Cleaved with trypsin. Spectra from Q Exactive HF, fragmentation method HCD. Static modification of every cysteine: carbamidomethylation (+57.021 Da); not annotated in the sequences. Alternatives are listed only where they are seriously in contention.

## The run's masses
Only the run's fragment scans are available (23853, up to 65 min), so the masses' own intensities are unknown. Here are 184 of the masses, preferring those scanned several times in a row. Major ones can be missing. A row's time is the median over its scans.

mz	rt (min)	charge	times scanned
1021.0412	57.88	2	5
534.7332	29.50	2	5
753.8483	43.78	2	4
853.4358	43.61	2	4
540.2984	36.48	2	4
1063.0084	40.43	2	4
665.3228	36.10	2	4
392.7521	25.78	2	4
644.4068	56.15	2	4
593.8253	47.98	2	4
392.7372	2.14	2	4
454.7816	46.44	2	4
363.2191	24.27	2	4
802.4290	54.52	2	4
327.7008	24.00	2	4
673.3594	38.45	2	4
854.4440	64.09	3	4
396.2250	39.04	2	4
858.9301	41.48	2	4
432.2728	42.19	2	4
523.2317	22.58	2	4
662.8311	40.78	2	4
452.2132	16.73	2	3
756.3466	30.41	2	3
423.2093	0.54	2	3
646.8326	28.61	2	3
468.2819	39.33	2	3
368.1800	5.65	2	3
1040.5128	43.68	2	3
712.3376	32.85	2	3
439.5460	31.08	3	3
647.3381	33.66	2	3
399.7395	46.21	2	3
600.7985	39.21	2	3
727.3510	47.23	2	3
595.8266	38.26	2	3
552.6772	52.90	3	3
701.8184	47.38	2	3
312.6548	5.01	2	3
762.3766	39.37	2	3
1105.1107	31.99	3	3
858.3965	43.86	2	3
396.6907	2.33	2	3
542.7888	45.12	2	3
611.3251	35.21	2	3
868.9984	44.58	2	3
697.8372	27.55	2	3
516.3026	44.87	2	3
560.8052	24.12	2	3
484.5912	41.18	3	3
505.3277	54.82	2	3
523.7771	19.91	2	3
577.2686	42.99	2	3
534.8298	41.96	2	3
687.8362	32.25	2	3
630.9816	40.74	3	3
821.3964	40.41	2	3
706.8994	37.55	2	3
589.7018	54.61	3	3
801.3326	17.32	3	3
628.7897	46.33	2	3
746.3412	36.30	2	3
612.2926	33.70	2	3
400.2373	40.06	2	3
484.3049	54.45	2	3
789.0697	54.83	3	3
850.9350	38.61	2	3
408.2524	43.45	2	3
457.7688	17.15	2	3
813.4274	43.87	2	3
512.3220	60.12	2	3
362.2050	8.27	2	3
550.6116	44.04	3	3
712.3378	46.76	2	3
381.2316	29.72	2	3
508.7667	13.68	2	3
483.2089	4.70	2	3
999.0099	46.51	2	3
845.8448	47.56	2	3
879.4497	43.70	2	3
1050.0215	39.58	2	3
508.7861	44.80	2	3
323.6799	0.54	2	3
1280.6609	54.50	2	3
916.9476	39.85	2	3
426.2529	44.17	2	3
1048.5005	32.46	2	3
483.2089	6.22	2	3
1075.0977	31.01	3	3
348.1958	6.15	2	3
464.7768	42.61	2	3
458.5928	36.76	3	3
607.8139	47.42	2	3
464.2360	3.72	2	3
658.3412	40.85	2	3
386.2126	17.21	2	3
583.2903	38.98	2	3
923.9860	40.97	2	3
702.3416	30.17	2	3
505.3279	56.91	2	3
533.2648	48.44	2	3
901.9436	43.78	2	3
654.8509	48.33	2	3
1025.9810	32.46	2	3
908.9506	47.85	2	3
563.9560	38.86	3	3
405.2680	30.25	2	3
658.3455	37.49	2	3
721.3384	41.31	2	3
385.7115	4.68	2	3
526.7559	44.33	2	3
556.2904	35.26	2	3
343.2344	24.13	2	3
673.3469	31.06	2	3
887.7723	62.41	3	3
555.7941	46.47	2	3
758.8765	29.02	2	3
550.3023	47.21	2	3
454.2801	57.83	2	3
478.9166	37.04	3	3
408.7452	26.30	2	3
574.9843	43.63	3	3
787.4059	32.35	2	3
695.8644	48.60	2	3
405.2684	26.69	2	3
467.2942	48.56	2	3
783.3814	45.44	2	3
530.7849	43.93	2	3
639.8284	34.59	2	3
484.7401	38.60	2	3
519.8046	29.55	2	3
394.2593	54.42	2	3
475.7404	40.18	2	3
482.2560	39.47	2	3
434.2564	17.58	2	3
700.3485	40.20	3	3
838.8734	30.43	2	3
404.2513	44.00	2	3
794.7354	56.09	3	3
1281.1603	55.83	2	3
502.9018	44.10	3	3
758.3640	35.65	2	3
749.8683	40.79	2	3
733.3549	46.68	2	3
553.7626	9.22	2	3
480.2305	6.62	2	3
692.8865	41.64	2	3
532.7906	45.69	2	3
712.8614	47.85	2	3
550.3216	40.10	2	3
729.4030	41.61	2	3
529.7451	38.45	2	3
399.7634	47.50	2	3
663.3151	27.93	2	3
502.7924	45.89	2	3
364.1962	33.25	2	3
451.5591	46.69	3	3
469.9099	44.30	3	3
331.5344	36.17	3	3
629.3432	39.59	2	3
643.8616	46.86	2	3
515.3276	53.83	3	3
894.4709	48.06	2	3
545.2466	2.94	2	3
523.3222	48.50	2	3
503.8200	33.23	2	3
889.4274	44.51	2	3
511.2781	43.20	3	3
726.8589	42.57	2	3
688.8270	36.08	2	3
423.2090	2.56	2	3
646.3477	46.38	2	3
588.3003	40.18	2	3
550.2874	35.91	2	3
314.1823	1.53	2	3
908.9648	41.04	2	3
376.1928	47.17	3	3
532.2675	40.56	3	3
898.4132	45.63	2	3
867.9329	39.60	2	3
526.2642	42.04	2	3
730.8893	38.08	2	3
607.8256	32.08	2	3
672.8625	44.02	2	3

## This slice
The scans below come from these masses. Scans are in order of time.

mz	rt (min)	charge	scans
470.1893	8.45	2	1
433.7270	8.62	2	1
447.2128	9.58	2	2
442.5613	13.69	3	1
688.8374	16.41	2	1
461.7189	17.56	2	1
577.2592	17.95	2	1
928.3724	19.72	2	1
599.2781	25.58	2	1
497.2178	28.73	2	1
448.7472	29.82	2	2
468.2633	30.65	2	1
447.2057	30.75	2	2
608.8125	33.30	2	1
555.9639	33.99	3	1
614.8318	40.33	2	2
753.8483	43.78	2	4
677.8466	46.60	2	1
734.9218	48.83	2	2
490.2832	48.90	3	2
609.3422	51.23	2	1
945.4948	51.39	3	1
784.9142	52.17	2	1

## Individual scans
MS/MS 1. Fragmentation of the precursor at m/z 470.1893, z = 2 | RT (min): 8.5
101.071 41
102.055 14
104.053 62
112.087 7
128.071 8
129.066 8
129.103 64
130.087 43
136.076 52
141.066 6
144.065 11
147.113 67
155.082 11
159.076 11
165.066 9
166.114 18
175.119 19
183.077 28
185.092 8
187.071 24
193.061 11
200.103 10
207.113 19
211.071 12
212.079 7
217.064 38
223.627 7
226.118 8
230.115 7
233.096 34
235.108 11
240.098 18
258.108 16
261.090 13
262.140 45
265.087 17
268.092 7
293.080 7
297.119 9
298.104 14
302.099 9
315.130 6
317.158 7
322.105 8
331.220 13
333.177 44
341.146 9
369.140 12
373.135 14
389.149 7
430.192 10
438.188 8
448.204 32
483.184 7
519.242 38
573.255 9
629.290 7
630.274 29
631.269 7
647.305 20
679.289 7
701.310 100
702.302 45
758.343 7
Matched peaks: no assignments
Match: unassigned

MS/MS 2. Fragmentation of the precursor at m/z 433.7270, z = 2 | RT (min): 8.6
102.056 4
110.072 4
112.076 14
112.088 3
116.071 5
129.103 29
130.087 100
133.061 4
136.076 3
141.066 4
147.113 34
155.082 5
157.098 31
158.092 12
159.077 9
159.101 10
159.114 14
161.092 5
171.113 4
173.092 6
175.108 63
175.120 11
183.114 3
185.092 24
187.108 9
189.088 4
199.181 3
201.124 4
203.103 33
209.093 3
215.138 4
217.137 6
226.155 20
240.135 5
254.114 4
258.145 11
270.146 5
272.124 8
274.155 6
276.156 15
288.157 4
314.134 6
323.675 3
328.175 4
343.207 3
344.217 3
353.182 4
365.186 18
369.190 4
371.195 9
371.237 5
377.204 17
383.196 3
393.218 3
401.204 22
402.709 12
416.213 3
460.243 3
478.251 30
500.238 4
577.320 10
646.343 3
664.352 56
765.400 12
Matched peaks: 130.087 [y1-NH3]; 175.108 [a2]; 664.352 [y6]; 147.113 [y1]; 203.103 [b2]; 478.251 [y4]; 129.103 [y1-H2O]; 185.092 [b2-H2O]; 377.204 [y3]; 276.156 [y2]; 159.114 [internal SV-CO]; 765.400 [y7]; 258.145 [y2-H2O]; 577.320 [y5]; 187.108 [internal SV]; 371.195 [b4-H2O]; 272.124 [b3-H2O]; 270.146 [internal TSV-H2O]; 161.092 [internal TS-CO]; 201.124 [internal VT]; 189.088 [internal TS]; 102.056 [E immonium]; 288.157 [internal TSV]; 646.343 [y6-H2O]; 460.243 [y4-H2O]; 183.114 [internal VT-H2O]; 323.675 [y6-H2O^2]
Match: TTSVTTEK
Confidence: almost certain, 99%

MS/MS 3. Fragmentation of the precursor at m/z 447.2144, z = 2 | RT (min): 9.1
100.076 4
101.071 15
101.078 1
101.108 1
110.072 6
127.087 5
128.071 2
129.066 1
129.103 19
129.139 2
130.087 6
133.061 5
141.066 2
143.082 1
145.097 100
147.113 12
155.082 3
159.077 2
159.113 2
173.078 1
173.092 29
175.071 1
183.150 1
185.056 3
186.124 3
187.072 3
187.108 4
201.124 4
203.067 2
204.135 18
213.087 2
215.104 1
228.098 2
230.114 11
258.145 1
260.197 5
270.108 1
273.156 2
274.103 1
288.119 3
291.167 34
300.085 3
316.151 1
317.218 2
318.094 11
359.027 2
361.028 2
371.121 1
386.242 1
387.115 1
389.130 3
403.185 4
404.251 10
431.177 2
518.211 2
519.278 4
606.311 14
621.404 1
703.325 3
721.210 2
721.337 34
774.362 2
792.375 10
Matched peaks: 145.097 [a2]; 291.167 [y3]; 721.337 [y7]; 173.092 [b2]; 129.103 [y1-H2O]; 204.135 [y2]; 606.311 [y6]; 147.113 [y1]; 318.094 [internal DSD]; 792.375 [y8]; 404.251 [y4]; 130.087 [y1-NH3]; 201.124 [internal IS]; 519.278 [y5]; 187.108 [y2-NH3]; 403.185 [internal SDIS]; 300.085 [internal DSD-H2O]; 703.325 [y7-H2O]; 187.072 [internal AD]; 186.124 [y2-H2O]; 185.056 [internal DS-H2O]; 288.119 [b3]; 155.082 [b2-H2O]; 389.130 [internal ADSD]; 431.177 [internal DSDI]; 203.067 [internal DS]; 273.156 [y3-H2O]; 774.362 [y8-H2O]; 159.077 [internal AD-CO]; 101.108 [K immonium]; 258.145 [internal ISG]; 175.071 [internal DS-CO]; 270.108 [b3-H2O]; 316.151 [internal SDI]; 386.242 [y4-H2O]; 274.103 [internal ADS]
Match: TADSDISGK
Confidence: almost certain, 99%

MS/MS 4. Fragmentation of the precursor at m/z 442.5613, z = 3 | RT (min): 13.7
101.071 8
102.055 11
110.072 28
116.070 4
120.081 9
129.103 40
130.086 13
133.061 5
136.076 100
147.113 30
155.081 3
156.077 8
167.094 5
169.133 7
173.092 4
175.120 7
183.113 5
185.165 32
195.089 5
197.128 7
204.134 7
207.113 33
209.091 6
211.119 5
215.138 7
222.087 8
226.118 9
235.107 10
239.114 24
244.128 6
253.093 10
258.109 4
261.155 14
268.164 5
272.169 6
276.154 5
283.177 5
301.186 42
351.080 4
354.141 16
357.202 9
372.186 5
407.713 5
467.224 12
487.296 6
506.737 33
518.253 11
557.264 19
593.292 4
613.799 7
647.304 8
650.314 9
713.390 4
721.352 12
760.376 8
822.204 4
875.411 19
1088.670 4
Matched peaks: 129.103 [y1-H2O]; 506.737 [y8^2]; 185.165 [a2]; 147.113 [y1]; 110.072 [H immonium]; 557.264 [y9^2]; 875.411 [y7]; 354.141 [internal THD]; 261.155 [y2]; 130.086 [y1-NH3]; 467.224 [internal LTHD]; 102.055 [E immonium]; 518.253 [y4]; 760.376 [y6]; 101.071 [Q immonium]; 647.304 [y5]; 613.799 [y10^2]; 244.128 [y2-NH3]; 372.186 [y3-NH3]
Match: VLTHDIEEQNK
Confidence: almost certain, 99%

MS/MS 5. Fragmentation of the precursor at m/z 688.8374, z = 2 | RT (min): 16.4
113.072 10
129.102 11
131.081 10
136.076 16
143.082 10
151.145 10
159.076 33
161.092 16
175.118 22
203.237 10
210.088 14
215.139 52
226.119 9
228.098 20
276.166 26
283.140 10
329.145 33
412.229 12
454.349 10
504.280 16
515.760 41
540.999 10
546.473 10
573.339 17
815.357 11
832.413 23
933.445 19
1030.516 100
Matched peaks: 1030.516 [y9]; 515.760 [y9^2]; 329.145 [b4-H2O]; 159.076 [b2]; 276.166 [y2]; 832.413 [y7]; 175.118 [y1]; 228.098 [b3-H2O]; 504.280 [y4]; 131.081 [a2]
Match: GTSTPTNDVVETR
Confidence: almost certain, 99%

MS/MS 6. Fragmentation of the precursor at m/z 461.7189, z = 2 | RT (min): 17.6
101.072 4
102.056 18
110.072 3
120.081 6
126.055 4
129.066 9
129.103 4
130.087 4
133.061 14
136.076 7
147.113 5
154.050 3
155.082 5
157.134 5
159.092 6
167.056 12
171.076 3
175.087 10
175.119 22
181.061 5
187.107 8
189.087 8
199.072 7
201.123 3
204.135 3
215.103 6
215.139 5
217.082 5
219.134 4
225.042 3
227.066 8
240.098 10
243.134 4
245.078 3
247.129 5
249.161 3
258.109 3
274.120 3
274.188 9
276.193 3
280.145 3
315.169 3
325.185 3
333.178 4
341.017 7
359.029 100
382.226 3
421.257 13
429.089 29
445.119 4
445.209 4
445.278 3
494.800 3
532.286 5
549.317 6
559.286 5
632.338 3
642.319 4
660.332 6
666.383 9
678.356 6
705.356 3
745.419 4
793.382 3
Matched peaks: 175.119 [y1]; 102.056 [a1]; 421.257 [y3]; 274.188 [y2]; 227.066 [b2-H2O]; 549.317 [y4]; 120.081 [F immonium]; 678.356 [y5]; 532.286 [y4-NH3]; 217.082 [a2]; 101.072 [Q immonium]; 793.382 [y6]; 245.078 [b2]
Match: EDEQFVR
Confidence: almost certain, 99%

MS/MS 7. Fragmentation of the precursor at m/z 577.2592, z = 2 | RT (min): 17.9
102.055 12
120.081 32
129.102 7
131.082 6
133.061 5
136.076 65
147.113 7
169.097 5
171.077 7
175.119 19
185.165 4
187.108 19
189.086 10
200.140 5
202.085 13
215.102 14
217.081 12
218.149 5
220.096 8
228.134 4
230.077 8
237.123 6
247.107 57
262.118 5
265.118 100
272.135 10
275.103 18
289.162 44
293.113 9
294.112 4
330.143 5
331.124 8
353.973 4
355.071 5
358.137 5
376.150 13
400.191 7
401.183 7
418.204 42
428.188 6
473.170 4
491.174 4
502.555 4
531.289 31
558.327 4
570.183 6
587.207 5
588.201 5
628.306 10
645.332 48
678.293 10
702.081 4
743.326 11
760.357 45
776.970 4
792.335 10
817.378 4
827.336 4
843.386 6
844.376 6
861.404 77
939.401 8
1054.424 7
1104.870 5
Matched peaks: 265.118 [a2]; 861.404 [y7]; 136.076 [Y immonium]; 645.332 [y5]; 760.357 [y6]; 289.162 [y2]; 418.204 [y3]; 531.289 [y4]; 175.119 [y1]; 275.103 [b2-H2O]; 376.150 [b3-H2O]; 217.081 [internal TD]; 102.055 [a1]; 743.326 [y6-NH3]; 628.306 [y5-NH3]; 189.086 [internal TD-CO]; 272.135 [y2-NH3]; 293.113 [b2]; 230.077 [internal DN]; 331.124 [internal TDN]; 401.183 [y3-NH3]; 400.191 [y3-H2O]; 844.376 [y7-NH3]; 843.386 [y7-H2O]; 200.140 [internal NL-CO]; 228.134 [internal NL]; 491.174 [b4-H2O]
Match: EYTDNLENR
Confidence: almost certain, 99%

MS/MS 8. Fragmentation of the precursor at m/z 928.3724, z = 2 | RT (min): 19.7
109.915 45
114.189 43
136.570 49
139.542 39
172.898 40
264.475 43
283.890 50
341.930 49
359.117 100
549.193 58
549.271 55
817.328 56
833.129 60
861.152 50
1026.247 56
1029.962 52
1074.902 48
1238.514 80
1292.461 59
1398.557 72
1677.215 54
Matched peaks: 359.117 [b3]; 1238.514 [y11]; 1398.557 [y12]
Match: NEDVCSCSTDTSEVPR
Confidence: about even, 60%

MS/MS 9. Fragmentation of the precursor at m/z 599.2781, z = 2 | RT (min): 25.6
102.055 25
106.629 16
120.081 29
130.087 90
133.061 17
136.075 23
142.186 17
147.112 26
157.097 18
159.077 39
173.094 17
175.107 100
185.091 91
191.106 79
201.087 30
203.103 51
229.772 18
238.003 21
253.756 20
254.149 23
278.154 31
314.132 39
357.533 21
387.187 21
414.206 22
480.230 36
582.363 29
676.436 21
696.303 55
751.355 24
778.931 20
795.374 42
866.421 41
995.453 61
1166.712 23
Matched peaks: 175.107 [a2]; 185.091 [b2-H2O]; 130.087 [y1-NH3]; 995.453 [y9]; 696.303 [y6]; 203.103 [b2]; 795.374 [y7]; 866.421 [y8]; 314.132 [b3-H2O]; 480.230 [y4]; 278.154 [y2]; 201.087 [internal EA]; 147.112 [y1]; 102.055 [E immonium]; 387.187 [internal AVTD]
Match: TTEAVTDAMMK
Confidence: almost certain, 99%

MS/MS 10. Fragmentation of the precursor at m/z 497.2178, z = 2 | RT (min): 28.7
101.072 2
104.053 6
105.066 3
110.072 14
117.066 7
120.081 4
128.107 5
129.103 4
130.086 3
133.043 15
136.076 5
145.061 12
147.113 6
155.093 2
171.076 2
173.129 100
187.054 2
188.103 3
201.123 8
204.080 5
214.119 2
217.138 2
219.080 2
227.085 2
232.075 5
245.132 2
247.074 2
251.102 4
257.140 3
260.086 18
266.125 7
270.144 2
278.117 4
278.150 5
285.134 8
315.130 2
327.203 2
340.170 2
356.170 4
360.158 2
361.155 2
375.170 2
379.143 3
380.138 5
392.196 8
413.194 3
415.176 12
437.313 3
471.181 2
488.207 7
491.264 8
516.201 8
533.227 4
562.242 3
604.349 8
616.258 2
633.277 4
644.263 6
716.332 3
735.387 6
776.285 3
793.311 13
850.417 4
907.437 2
Matched peaks: 173.129 [a2]; 133.043 [C(cam) immonium]; 110.072 [H immonium]; 793.311 [y6]; 415.176 [y3]; 201.123 [b2]; 516.201 [internal CAFH]; 285.134 [internal FH]; 488.207 [parent-H2O^2]; 266.125 [internal HQ]; 104.053 [M immonium]; 204.080 [internal CA-CO]; 232.075 [internal CA]; 278.117 [y2]; 633.277 [y5]; 356.170 [internal AFH]; 120.081 [F immonium]; 562.242 [y4]; 379.143 [internal CAF]; 413.194 [internal FHQ]; 776.285 [y6-NH3]; 257.140 [internal FH-CO]; 101.072 [Q immonium]; 361.155 [b3]; 616.258 [y5-NH3]
Match: SICAFHQM
Confidence: almost certain, 98%

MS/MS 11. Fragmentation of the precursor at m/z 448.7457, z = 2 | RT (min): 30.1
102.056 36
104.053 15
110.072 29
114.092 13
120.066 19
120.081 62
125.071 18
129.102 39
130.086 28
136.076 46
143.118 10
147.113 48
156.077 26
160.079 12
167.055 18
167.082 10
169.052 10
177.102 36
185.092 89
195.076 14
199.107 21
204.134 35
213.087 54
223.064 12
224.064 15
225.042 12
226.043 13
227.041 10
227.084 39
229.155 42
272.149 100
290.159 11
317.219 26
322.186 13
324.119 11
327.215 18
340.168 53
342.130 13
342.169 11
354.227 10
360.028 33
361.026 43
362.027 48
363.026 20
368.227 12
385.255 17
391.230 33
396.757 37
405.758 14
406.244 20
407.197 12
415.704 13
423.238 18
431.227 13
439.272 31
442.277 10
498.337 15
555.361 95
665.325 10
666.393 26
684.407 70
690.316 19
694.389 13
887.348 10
Matched peaks: 555.361 [y5]; 185.092 [a2]; 684.407 [y6]; 213.087 [b2]; 229.155 [y2]; 102.056 [E immonium]; 391.230 [y7^2]; 666.393 [y6-H2O]; 327.215 [internal GLR]; 385.255 [y3]; 498.337 [y4]; 195.076 [b2-H2O]; 114.092 [y1-H2O]; 342.130 [b3]; 368.227 [y3-NH3]; 324.119 [b3-H2O]
Match: DPEGLRPL
Confidence: almost certain, 99%

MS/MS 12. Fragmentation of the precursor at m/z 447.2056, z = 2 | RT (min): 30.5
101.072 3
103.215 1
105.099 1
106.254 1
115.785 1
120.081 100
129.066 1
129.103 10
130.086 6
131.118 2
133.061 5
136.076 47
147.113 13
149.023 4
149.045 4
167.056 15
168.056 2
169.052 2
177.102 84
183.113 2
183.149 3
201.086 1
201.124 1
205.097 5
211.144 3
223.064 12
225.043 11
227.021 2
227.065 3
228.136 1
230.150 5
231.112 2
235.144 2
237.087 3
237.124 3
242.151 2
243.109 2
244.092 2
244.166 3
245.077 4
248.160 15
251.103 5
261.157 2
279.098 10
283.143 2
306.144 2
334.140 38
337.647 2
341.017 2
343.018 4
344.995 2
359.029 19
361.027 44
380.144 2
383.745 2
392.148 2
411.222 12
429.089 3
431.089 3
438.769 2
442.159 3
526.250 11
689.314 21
Matched peaks: 120.081 [F immonium]; 177.102 [a2]; 136.076 [Y immonium]; 689.314 [y5]; 248.160 [y2]; 147.113 [y1]; 411.222 [y3]; 526.250 [y4]; 279.098 [internal YD]; 129.103 [y1-H2O]; 130.086 [y1-NH3]; 205.097 [b2]; 230.150 [y2-H2O]; 251.103 [internal YD-CO]; 442.159 [internal YDY]; 380.144 [internal DYT]
Match: GFYDYTK
Confidence: almost certain, 98%

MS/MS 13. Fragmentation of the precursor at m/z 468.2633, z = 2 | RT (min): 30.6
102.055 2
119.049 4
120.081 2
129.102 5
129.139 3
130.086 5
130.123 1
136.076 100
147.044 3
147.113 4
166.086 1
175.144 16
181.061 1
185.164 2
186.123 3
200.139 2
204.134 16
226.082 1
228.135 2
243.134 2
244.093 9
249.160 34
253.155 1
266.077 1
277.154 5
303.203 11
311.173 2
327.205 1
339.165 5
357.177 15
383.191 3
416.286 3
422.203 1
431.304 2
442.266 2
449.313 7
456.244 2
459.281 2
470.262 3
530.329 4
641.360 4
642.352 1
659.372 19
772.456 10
Matched peaks: 136.076 [Y immonium]; 249.160 [a2]; 659.372 [y6]; 204.134 [y2]; 357.177 [internal LEN]; 303.203 [y3]; 772.456 [y7]; 244.093 [internal EN]; 130.086 [y1-NH3]; 339.165 [internal LEN-H2O]; 129.102 [y1-H2O]; 277.154 [b2]; 530.329 [y5]; 641.360 [y6-H2O]; 147.113 [y1]; 416.286 [y4]; 186.123 [y2-H2O]; 470.262 [internal LENL]; 200.139 [internal NL-CO]; 228.135 [internal NL]; 456.244 [internal ENLV]; 243.134 [internal LE]; 102.055 [E immonium]; 226.082 [internal EN-H2O]; 327.205 [internal NLV]
Match: YLENLVGK
Confidence: almost certain, 99%

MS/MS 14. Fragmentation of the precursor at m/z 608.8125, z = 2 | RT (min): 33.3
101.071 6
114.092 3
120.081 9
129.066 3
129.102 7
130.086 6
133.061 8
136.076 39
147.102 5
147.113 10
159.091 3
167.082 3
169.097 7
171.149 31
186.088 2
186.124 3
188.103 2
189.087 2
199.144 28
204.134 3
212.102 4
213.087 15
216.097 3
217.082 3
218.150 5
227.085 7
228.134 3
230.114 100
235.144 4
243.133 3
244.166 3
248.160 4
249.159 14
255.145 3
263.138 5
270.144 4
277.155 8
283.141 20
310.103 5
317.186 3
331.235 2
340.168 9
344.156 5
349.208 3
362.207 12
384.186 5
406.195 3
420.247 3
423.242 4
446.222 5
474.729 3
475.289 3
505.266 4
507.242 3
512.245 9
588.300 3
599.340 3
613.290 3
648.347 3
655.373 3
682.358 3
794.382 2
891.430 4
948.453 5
Matched peaks: 230.114 [y2]; 136.076 [Y immonium]; 171.149 [a2]; 199.144 [b2]; 283.141 [internal PAN]; 213.087 [y2-NH3]; 249.159 [internal YL-CO]; 362.207 [b3]; 512.245 [y5]; 277.155 [internal YL]; 133.061 [y1]; 169.097 [internal PA]; 263.138 [internal VY]; 344.156 [y3]; 384.186 [internal TPAN]; 212.102 [y2-H2O]; 235.144 [internal VY-CO]; 270.144 [internal TPA]; 505.266 [internal VYLE]; 406.195 [internal YLE]; 243.133 [internal LE]; 475.289 [b4]; 613.290 [y6]; 507.242 [internal YLET]; 186.088 [internal AN]
Match: VVYLETPANPN
Confidence: almost certain, 99%

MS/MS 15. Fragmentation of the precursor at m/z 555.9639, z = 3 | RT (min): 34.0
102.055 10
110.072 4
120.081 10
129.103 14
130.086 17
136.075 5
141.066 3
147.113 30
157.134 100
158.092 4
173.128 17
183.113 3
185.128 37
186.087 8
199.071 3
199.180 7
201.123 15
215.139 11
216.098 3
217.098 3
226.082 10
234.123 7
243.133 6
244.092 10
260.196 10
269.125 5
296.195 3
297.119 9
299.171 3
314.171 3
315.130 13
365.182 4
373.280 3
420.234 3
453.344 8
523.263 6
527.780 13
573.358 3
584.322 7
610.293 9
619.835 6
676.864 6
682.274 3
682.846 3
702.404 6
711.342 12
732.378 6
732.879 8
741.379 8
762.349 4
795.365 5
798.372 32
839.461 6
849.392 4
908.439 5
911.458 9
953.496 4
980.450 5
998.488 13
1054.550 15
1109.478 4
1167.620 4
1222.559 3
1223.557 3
Matched peaks: 157.134 [a2]; 185.128 [b2]; 147.113 [y1]; 130.086 [y1-NH3]; 1054.550 [y9]; 129.103 [y1-H2O]; 315.130 [internal ENA]; 527.780 [y9^2]; 215.139 [internal IT]; 102.055 [E immonium]; 226.082 [internal EN-H2O]; 244.092 [internal EN]; 260.196 [y2]; 297.119 [internal ENA-H2O]; 732.879 [y13-H2O^2 iso1]; 741.379 [y13^2]; 186.087 [internal NA]; 584.322 [y10^2]; 676.864 [y12^2]; 619.835 [y11^2]; 839.461 [y7]; 732.378 [y13-H2O^2]; 702.404 [y6]; 243.133 [internal LE]; 953.496 [y8]; 158.092 [internal NA-CO]; 110.072 [H immonium]; 573.358 [y5]; 299.171 [internal NAI]; 420.234 [y7^2]; 216.098 [internal TN]; 373.280 [y3]; 314.171 [b3]
Match: ALENAITNHEAELIK
Confidence: almost certain, 99%

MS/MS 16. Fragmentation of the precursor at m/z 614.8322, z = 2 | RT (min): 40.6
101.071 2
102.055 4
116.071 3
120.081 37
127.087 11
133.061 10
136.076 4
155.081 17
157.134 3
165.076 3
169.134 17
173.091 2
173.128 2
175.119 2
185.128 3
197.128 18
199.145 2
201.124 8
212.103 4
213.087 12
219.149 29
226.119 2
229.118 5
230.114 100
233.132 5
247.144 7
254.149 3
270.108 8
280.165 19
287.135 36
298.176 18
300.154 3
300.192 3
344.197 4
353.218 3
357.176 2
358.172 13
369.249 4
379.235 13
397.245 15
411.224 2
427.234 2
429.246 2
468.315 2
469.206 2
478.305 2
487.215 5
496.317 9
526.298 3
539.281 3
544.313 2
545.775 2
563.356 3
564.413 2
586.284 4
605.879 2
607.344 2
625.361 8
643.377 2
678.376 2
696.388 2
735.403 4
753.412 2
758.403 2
Matched peaks: 230.114 [y2]; 120.081 [F immonium]; 287.135 [y3]; 219.149 [a2]; 280.165 [internal PVT-H2O]; 298.176 [internal PVT]; 197.128 [internal VP]; 169.134 [internal VP-CO]; 155.081 [internal GP]; 397.245 [internal VPVT]; 358.172 [y4]; 213.087 [y2-NH3]; 127.087 [internal GP-CO]; 133.061 [y1]; 496.317 [internal PVTVV]; 201.124 [internal VT]; 270.108 [y3-NH3]; 247.144 [b2]; 229.118 [internal VE]; 487.215 [y5]; 212.103 [y2-H2O]; 586.284 [y6]; 102.055 [E immonium]; 344.197 [b3]; 526.298 [b5-H2O]; 300.192 [internal VTV]; 300.154 [internal VEA]; 544.313 [b5]; 469.206 [y5-H2O]; 173.128 [internal VT-CO]; 357.176 [internal VEAG]; 199.145 [internal VV]; 643.377 [b6]; 226.119 [internal AGP]
Match: FVPVTVVEAGPN
Confidence: almost certain, 99%

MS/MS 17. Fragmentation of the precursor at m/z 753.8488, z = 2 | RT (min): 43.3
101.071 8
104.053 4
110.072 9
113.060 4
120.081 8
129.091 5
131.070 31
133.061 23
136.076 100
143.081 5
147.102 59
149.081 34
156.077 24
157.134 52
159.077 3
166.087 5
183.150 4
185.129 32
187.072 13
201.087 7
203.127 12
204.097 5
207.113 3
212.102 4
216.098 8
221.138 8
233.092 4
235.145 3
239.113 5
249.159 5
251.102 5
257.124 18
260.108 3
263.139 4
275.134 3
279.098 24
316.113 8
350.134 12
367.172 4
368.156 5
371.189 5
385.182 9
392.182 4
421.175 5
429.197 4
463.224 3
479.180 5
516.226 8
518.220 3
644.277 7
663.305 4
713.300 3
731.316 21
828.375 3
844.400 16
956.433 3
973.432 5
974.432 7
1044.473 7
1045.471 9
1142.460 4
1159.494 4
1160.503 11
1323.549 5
Matched peaks: 136.076 [Y immonium]; 157.134 [a2]; 185.129 [b2]; 279.098 [internal YD]; 156.077 [y1]; 731.316 [y6]; 257.124 [y2]; 844.400 [y7]; 187.072 [internal DA]; 350.134 [internal YDA]; 110.072 [H immonium]; 385.182 [y3]; 1045.471 [y9 iso1]; 216.098 [internal SQ]; 516.226 [y4]; 101.071 [Q immonium]; 316.113 [internal DAE]; 974.432 [b9-NH3]; 201.087 [internal AE]; 1044.473 [y9]; 644.277 [y5]; 973.432 [y8]; 239.113 [y2-H2O]; 479.180 [internal YDAE]; 251.102 [internal YD-CO]; 368.156 [y3-NH3]; 663.305 [b6]; 429.197 [internal DAEL]; 1159.494 [y10]; 367.172 [y3-H2O]; 1142.460 [y10-NH3]; 392.182 [internal LYD]; 104.053 [M immonium]; 463.224 [b4]; 956.433 [y8-NH3]; 159.077 [internal DA-CO]; 260.108 [internal QM]; 713.300 [y6-H2O]
Match: ALYDAELSQMQTH
Confidence: almost certain, 99%

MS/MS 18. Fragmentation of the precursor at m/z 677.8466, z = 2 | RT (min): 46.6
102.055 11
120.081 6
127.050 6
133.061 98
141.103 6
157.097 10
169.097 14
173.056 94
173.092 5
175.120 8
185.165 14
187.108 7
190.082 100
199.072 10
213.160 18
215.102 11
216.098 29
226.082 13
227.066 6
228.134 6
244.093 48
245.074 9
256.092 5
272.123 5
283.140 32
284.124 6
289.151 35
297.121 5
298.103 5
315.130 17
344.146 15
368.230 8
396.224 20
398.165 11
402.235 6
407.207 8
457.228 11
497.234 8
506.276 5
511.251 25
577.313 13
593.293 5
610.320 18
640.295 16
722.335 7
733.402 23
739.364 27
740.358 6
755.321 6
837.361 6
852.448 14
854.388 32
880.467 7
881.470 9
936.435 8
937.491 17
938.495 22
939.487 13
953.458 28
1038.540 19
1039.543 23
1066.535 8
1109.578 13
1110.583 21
Matched peaks: 190.082 [y2]; 133.061 [y1]; 173.056 [y2-NH3]; 289.151 [y3]; 283.140 [internal PAN]; 854.388 [b8]; 953.458 [b9]; 511.251 [internal PANID]; 1039.543 [a10 iso1]; 396.224 [internal PANI]; 1038.540 [a10]; 213.160 [internal VI]; 610.320 [b6]; 640.295 [internal PANIDE]; 344.146 [internal DEV]; 169.097 [internal PA]; 185.165 [internal VI-CO]; 457.228 [internal IDEV]; 215.102 [b2]; 102.055 [E immonium]; 398.165 [internal DPAN]; 157.097 [internal VG]; 936.435 [b9-NH3]; 497.234 [b5]; 1066.535 [b10]; 187.108 [a2]; 228.134 [internal NI]; 141.103 [internal PA-CO]; 837.361 [b8-NH3]; 284.124 [internal DPA]; 402.235 [y4]; 593.293 [b6-NH3]; 272.123 [y3-NH3]
Match: VDPANIDEVIVGN
Confidence: almost certain, 99%

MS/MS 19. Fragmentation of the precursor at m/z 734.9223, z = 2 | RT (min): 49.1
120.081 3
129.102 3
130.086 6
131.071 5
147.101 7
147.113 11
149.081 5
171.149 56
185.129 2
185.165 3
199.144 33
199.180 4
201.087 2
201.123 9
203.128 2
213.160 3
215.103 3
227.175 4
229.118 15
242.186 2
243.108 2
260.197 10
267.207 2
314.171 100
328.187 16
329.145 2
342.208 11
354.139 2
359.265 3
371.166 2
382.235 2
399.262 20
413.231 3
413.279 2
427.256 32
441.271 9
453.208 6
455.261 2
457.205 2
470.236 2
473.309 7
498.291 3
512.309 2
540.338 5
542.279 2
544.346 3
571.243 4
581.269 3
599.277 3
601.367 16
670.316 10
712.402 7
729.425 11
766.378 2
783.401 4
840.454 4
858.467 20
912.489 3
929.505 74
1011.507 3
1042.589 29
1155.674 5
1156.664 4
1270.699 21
Matched peaks: 314.171 [b3]; 929.505 [y9]; 171.149 [a2]; 199.144 [b2]; 427.256 [b4]; 1042.589 [y10]; 1270.699 [y12]; 399.262 [a4]; 858.467 [y8]; 601.367 [y6]; 328.187 [internal VDL]; 229.118 [internal DL]; 147.113 [y1]; 729.425 [y7]; 260.197 [y2]; 201.123 [internal DL-CO]; 441.271 [internal VDLI]; 473.309 [y4]; 712.402 [y7-NH3]; 130.086 [y1-NH3]; 1155.674 [y11]; 540.338 [b5]; 199.180 [internal LI-CO]; 840.454 [y8-H2O]; 227.175 [internal LI]; 213.160 [internal VI]; 359.265 [y3]; 129.102 [y1-H2O]; 215.103 [internal VD]; 544.346 [y5]; 185.165 [internal VI-CO]; 371.166 [internal QGAN]; 243.108 [internal GAN]; 329.145 [internal AEQ]; 201.087 [internal AE]; 242.186 [y2-H2O]; 185.129 [internal IA]
Match: VVDLIAEQGANVIK
Confidence: almost certain, 99%

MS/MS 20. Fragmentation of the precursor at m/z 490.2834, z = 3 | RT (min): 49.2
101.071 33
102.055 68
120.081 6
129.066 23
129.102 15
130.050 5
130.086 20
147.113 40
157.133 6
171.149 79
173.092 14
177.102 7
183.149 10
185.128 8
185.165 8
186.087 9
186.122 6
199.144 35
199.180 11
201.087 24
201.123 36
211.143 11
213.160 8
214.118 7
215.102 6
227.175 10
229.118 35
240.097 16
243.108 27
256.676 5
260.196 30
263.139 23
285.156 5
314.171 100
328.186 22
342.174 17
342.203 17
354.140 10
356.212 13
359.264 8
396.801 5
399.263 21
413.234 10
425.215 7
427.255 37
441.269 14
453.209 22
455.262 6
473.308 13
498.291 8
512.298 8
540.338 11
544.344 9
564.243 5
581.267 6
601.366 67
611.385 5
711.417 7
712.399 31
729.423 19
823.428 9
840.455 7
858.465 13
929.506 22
Same neutral mass as scan 19, at another charge and at about the same time. The peaks in common include scan 19's y2, y3, y4, y5, y6, y7, y8 and y9.
Matched peaks: 314.171 [b3]; 171.149 [a2]; 102.055 [E immonium]; 601.366 [y6]; 147.113 [y1]; 427.255 [b4]; 201.123 [internal DL-CO]; 229.118 [internal DL]; 199.144 [b2]; 101.071 [Q immonium]; 712.399 [y7-NH3]; 260.196 [y2]; 243.108 [internal GAN]; 201.087 [internal AE]; 129.066 [internal GA]; 929.506 [y9]; 328.186 [internal VDL]; 130.086 [y1-NH3]; 729.423 [y7]; 342.203 [internal DLI]; 342.174 [internal GANV]; 129.102 [y1-H2O]; 173.092 [internal AE-CO]; 441.269 [internal VDLI]; 473.308 [y4]; 858.465 [y8]; 540.338 [b5]; 199.180 [internal LI-CO]; 227.175 [internal LI]; 544.344 [y5]; 186.087 [internal QG]; 185.128 [internal IA]; 213.160 [internal VI]; 359.264 [y3]; 185.165 [internal VI-CO]; 840.455 [y8-H2O]; 214.118 [internal NV]; 186.122 [internal NV-CO]; 157.133 [internal IA-CO]; 215.102 [internal VD]; 285.156 [internal ANV]
Match: VVDLIAEQGANVIK
Confidence: almost certain, 99%

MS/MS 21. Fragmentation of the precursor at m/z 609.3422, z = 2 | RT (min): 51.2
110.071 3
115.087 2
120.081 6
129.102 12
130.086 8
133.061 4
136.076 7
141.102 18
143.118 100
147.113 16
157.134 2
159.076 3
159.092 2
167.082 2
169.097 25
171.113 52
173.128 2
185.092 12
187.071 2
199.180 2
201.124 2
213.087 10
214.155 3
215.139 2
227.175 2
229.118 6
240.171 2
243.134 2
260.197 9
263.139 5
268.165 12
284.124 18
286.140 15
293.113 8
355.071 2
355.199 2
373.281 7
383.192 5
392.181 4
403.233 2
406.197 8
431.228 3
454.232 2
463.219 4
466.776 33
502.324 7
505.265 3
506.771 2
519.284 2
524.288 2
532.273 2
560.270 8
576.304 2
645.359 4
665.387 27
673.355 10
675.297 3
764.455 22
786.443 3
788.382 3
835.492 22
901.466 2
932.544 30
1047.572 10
Matched peaks: 143.118 [a2]; 171.113 [b2]; 466.776 [y8^2]; 932.544 [y8]; 665.387 [y5]; 169.097 [internal PA]; 835.492 [y7]; 764.455 [y6]; 284.124 [internal DPA]; 141.102 [internal PA-CO]; 147.113 [y1]; 286.140 [b3]; 129.102 [y1-H2O]; 185.092 [internal DP-CO]; 268.165 [internal PAV]; 1047.572 [y9]; 213.087 [internal DP]; 673.355 [internal PAVYEL]; 260.197 [y2]; 560.270 [internal PAVYE]; 130.086 [y1-NH3]; 293.113 [internal YE]; 406.197 [internal YEL]; 502.324 [y4]; 136.076 [Y immonium]; 373.281 [y3]; 229.118 [internal LD]; 383.192 [b4]; 263.139 [internal VY]; 392.181 [internal VYE]; 463.219 [internal AVYE]; 505.265 [internal VYEL]; 431.228 [internal PAVY]; 519.284 [internal YELL]; 243.134 [internal EL]; 215.139 [internal EL-CO]; 201.124 [internal LD-CO]; 227.175 [internal LL]; 524.288 [y9^2]; 355.199 [a4]; 199.180 [internal LL-CO]; 454.232 [b5]
Match: GLDPAVYELLK
Confidence: almost certain, 99%

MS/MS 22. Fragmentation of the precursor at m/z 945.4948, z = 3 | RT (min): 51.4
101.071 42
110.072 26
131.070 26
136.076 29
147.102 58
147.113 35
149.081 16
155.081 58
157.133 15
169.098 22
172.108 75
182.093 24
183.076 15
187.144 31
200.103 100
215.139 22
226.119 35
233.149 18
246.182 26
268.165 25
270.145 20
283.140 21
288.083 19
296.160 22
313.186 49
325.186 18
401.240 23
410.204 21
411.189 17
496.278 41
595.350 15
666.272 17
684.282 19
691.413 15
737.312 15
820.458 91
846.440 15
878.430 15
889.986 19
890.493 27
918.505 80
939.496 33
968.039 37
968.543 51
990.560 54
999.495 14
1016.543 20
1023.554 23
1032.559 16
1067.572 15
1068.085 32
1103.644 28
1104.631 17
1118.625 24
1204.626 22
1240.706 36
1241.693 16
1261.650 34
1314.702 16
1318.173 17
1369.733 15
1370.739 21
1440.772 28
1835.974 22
Matched peaks: 200.103 [b2]; 820.458 [y7]; 918.505 [y17^2]; 172.108 [a2]; 155.081 [internal GP]; 990.560 [y9]; 968.543 [y18^2 iso1]; 313.186 [b3]; 101.071 [a1]; 496.278 [y4]; 968.039 [y18^2]; 1240.706 [y11]; 147.113 [y1]; 226.119 [internal PQ]; 1261.650 [y24^2]; 939.496 [parent-H2O^3]; 136.076 [Y immonium]; 1103.644 [y10]; 1440.772 [y13]; 890.493 [y16^2 iso1]; 110.072 [H immonium]; 246.182 [y2]; 268.165 [internal GLP]; 182.093 [b2-H2O]; 1023.554 [y19-NH3^2]; 296.160 [b3-NH3]; 1204.626 [b24-H2O^2]; 283.140 [internal GPQ]; 410.204 [b4-H2O]; 1370.739 [y12 iso1]; 889.986 [y16^2]; 684.282 [b7-NH3]; 288.083 [internal DGD]; 325.186 [internal PQV]; 411.189 [b4-NH3]; 1318.173 [y25^2]; 1067.572 [y20^2]; 595.350 [y5]; 1369.733 [y12]; 183.076 [b2-NH3]; 999.495 [b20-NH3^2]
Match: QAIDGDTAQVGPQIAEHLGLPQVSYVK
Confidence: almost certain, 99%

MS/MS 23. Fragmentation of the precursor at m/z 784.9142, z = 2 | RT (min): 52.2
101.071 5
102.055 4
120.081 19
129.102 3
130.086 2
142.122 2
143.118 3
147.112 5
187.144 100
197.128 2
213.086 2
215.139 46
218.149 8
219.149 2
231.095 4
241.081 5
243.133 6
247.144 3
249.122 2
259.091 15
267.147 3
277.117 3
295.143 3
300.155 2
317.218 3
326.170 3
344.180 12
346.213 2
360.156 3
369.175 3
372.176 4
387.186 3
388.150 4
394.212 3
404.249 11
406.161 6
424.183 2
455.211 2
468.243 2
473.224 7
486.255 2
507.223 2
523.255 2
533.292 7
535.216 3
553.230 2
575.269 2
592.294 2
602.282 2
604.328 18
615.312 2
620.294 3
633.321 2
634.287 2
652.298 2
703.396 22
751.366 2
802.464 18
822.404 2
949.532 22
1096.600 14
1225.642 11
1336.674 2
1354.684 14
Matched peaks: 187.144 [a2]; 215.139 [b2]; 949.532 [y9]; 703.396 [y7]; 120.081 [F immonium]; 802.464 [y8]; 604.328 [y6]; 259.091 [internal EE]; 1096.600 [y10]; 1354.684 [y12]; 344.180 [b3]; 404.249 [y4]; 1225.642 [y11]; 218.149 [y2]; 533.292 [y5]; 473.224 [b4]; 243.133 [internal LE]; 406.161 [internal EEF]; 241.081 [internal EE-H2O]; 147.112 [y1]; 102.055 [E immonium]; 231.095 [internal EE-CO]; 388.150 [internal EEF-H2O]; 372.176 [internal LEE]; 317.218 [y3]; 295.143 [internal FF]; 326.170 [b3-H2O]; 129.102 [y1-H2O]; 394.212 [internal FFV]; 277.117 [internal EF]; 620.294 [b5]; 387.186 [internal VAES]; 267.147 [internal FF-CO]; 247.144 [internal FV]; 523.255 [internal EFFV]; 424.183 [internal EFF]; 219.149 [internal FV-CO]; 455.211 [b4-H2O]; 346.213 [internal FVV]; 249.122 [internal EF-CO]; 602.282 [b5-H2O]; 1336.674 [y12-H2O]; 553.230 [internal EEFF]; 300.155 [internal VAE]; 130.086 [y1-NH3]; 197.128 [b2-H2O]; 592.294 [a5]
Match: TLEEFFVVAESVAK
Confidence: almost certain, 99%

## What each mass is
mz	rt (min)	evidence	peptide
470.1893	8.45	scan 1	not assigned
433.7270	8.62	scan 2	TTSVTTEK
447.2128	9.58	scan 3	TADSDISGK
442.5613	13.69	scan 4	VLTHDIEEQNK
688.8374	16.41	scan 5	GTSTPTNDVVETR
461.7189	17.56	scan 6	EDEQFVR
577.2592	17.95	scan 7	EYTDNLENR
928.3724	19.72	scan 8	NEDVCSCSTDTSEVPR (uncertain)
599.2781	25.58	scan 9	TTEAVTDAMMK
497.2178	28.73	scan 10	SICAFHQM
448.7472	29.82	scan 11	DPEGLRPL
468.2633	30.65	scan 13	YLENLVGK
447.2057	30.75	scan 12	GFYDYTK
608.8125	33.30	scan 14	VVYLETPANPN
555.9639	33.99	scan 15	ALENAITNHEAELIK
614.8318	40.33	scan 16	FVPVTVVEAGPN
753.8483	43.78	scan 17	ALYDAELSQMQTH
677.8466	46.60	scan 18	VDPANIDEVIVGN
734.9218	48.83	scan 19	VVDLIAEQGANVIK
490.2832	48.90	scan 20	VVDLIAEQGANVIK
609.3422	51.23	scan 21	GLDPAVYELLK
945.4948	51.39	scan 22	QAIDGDTAQVGPQIAEHLGLPQVSYVK
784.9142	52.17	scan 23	TLEEFFVVAESVAK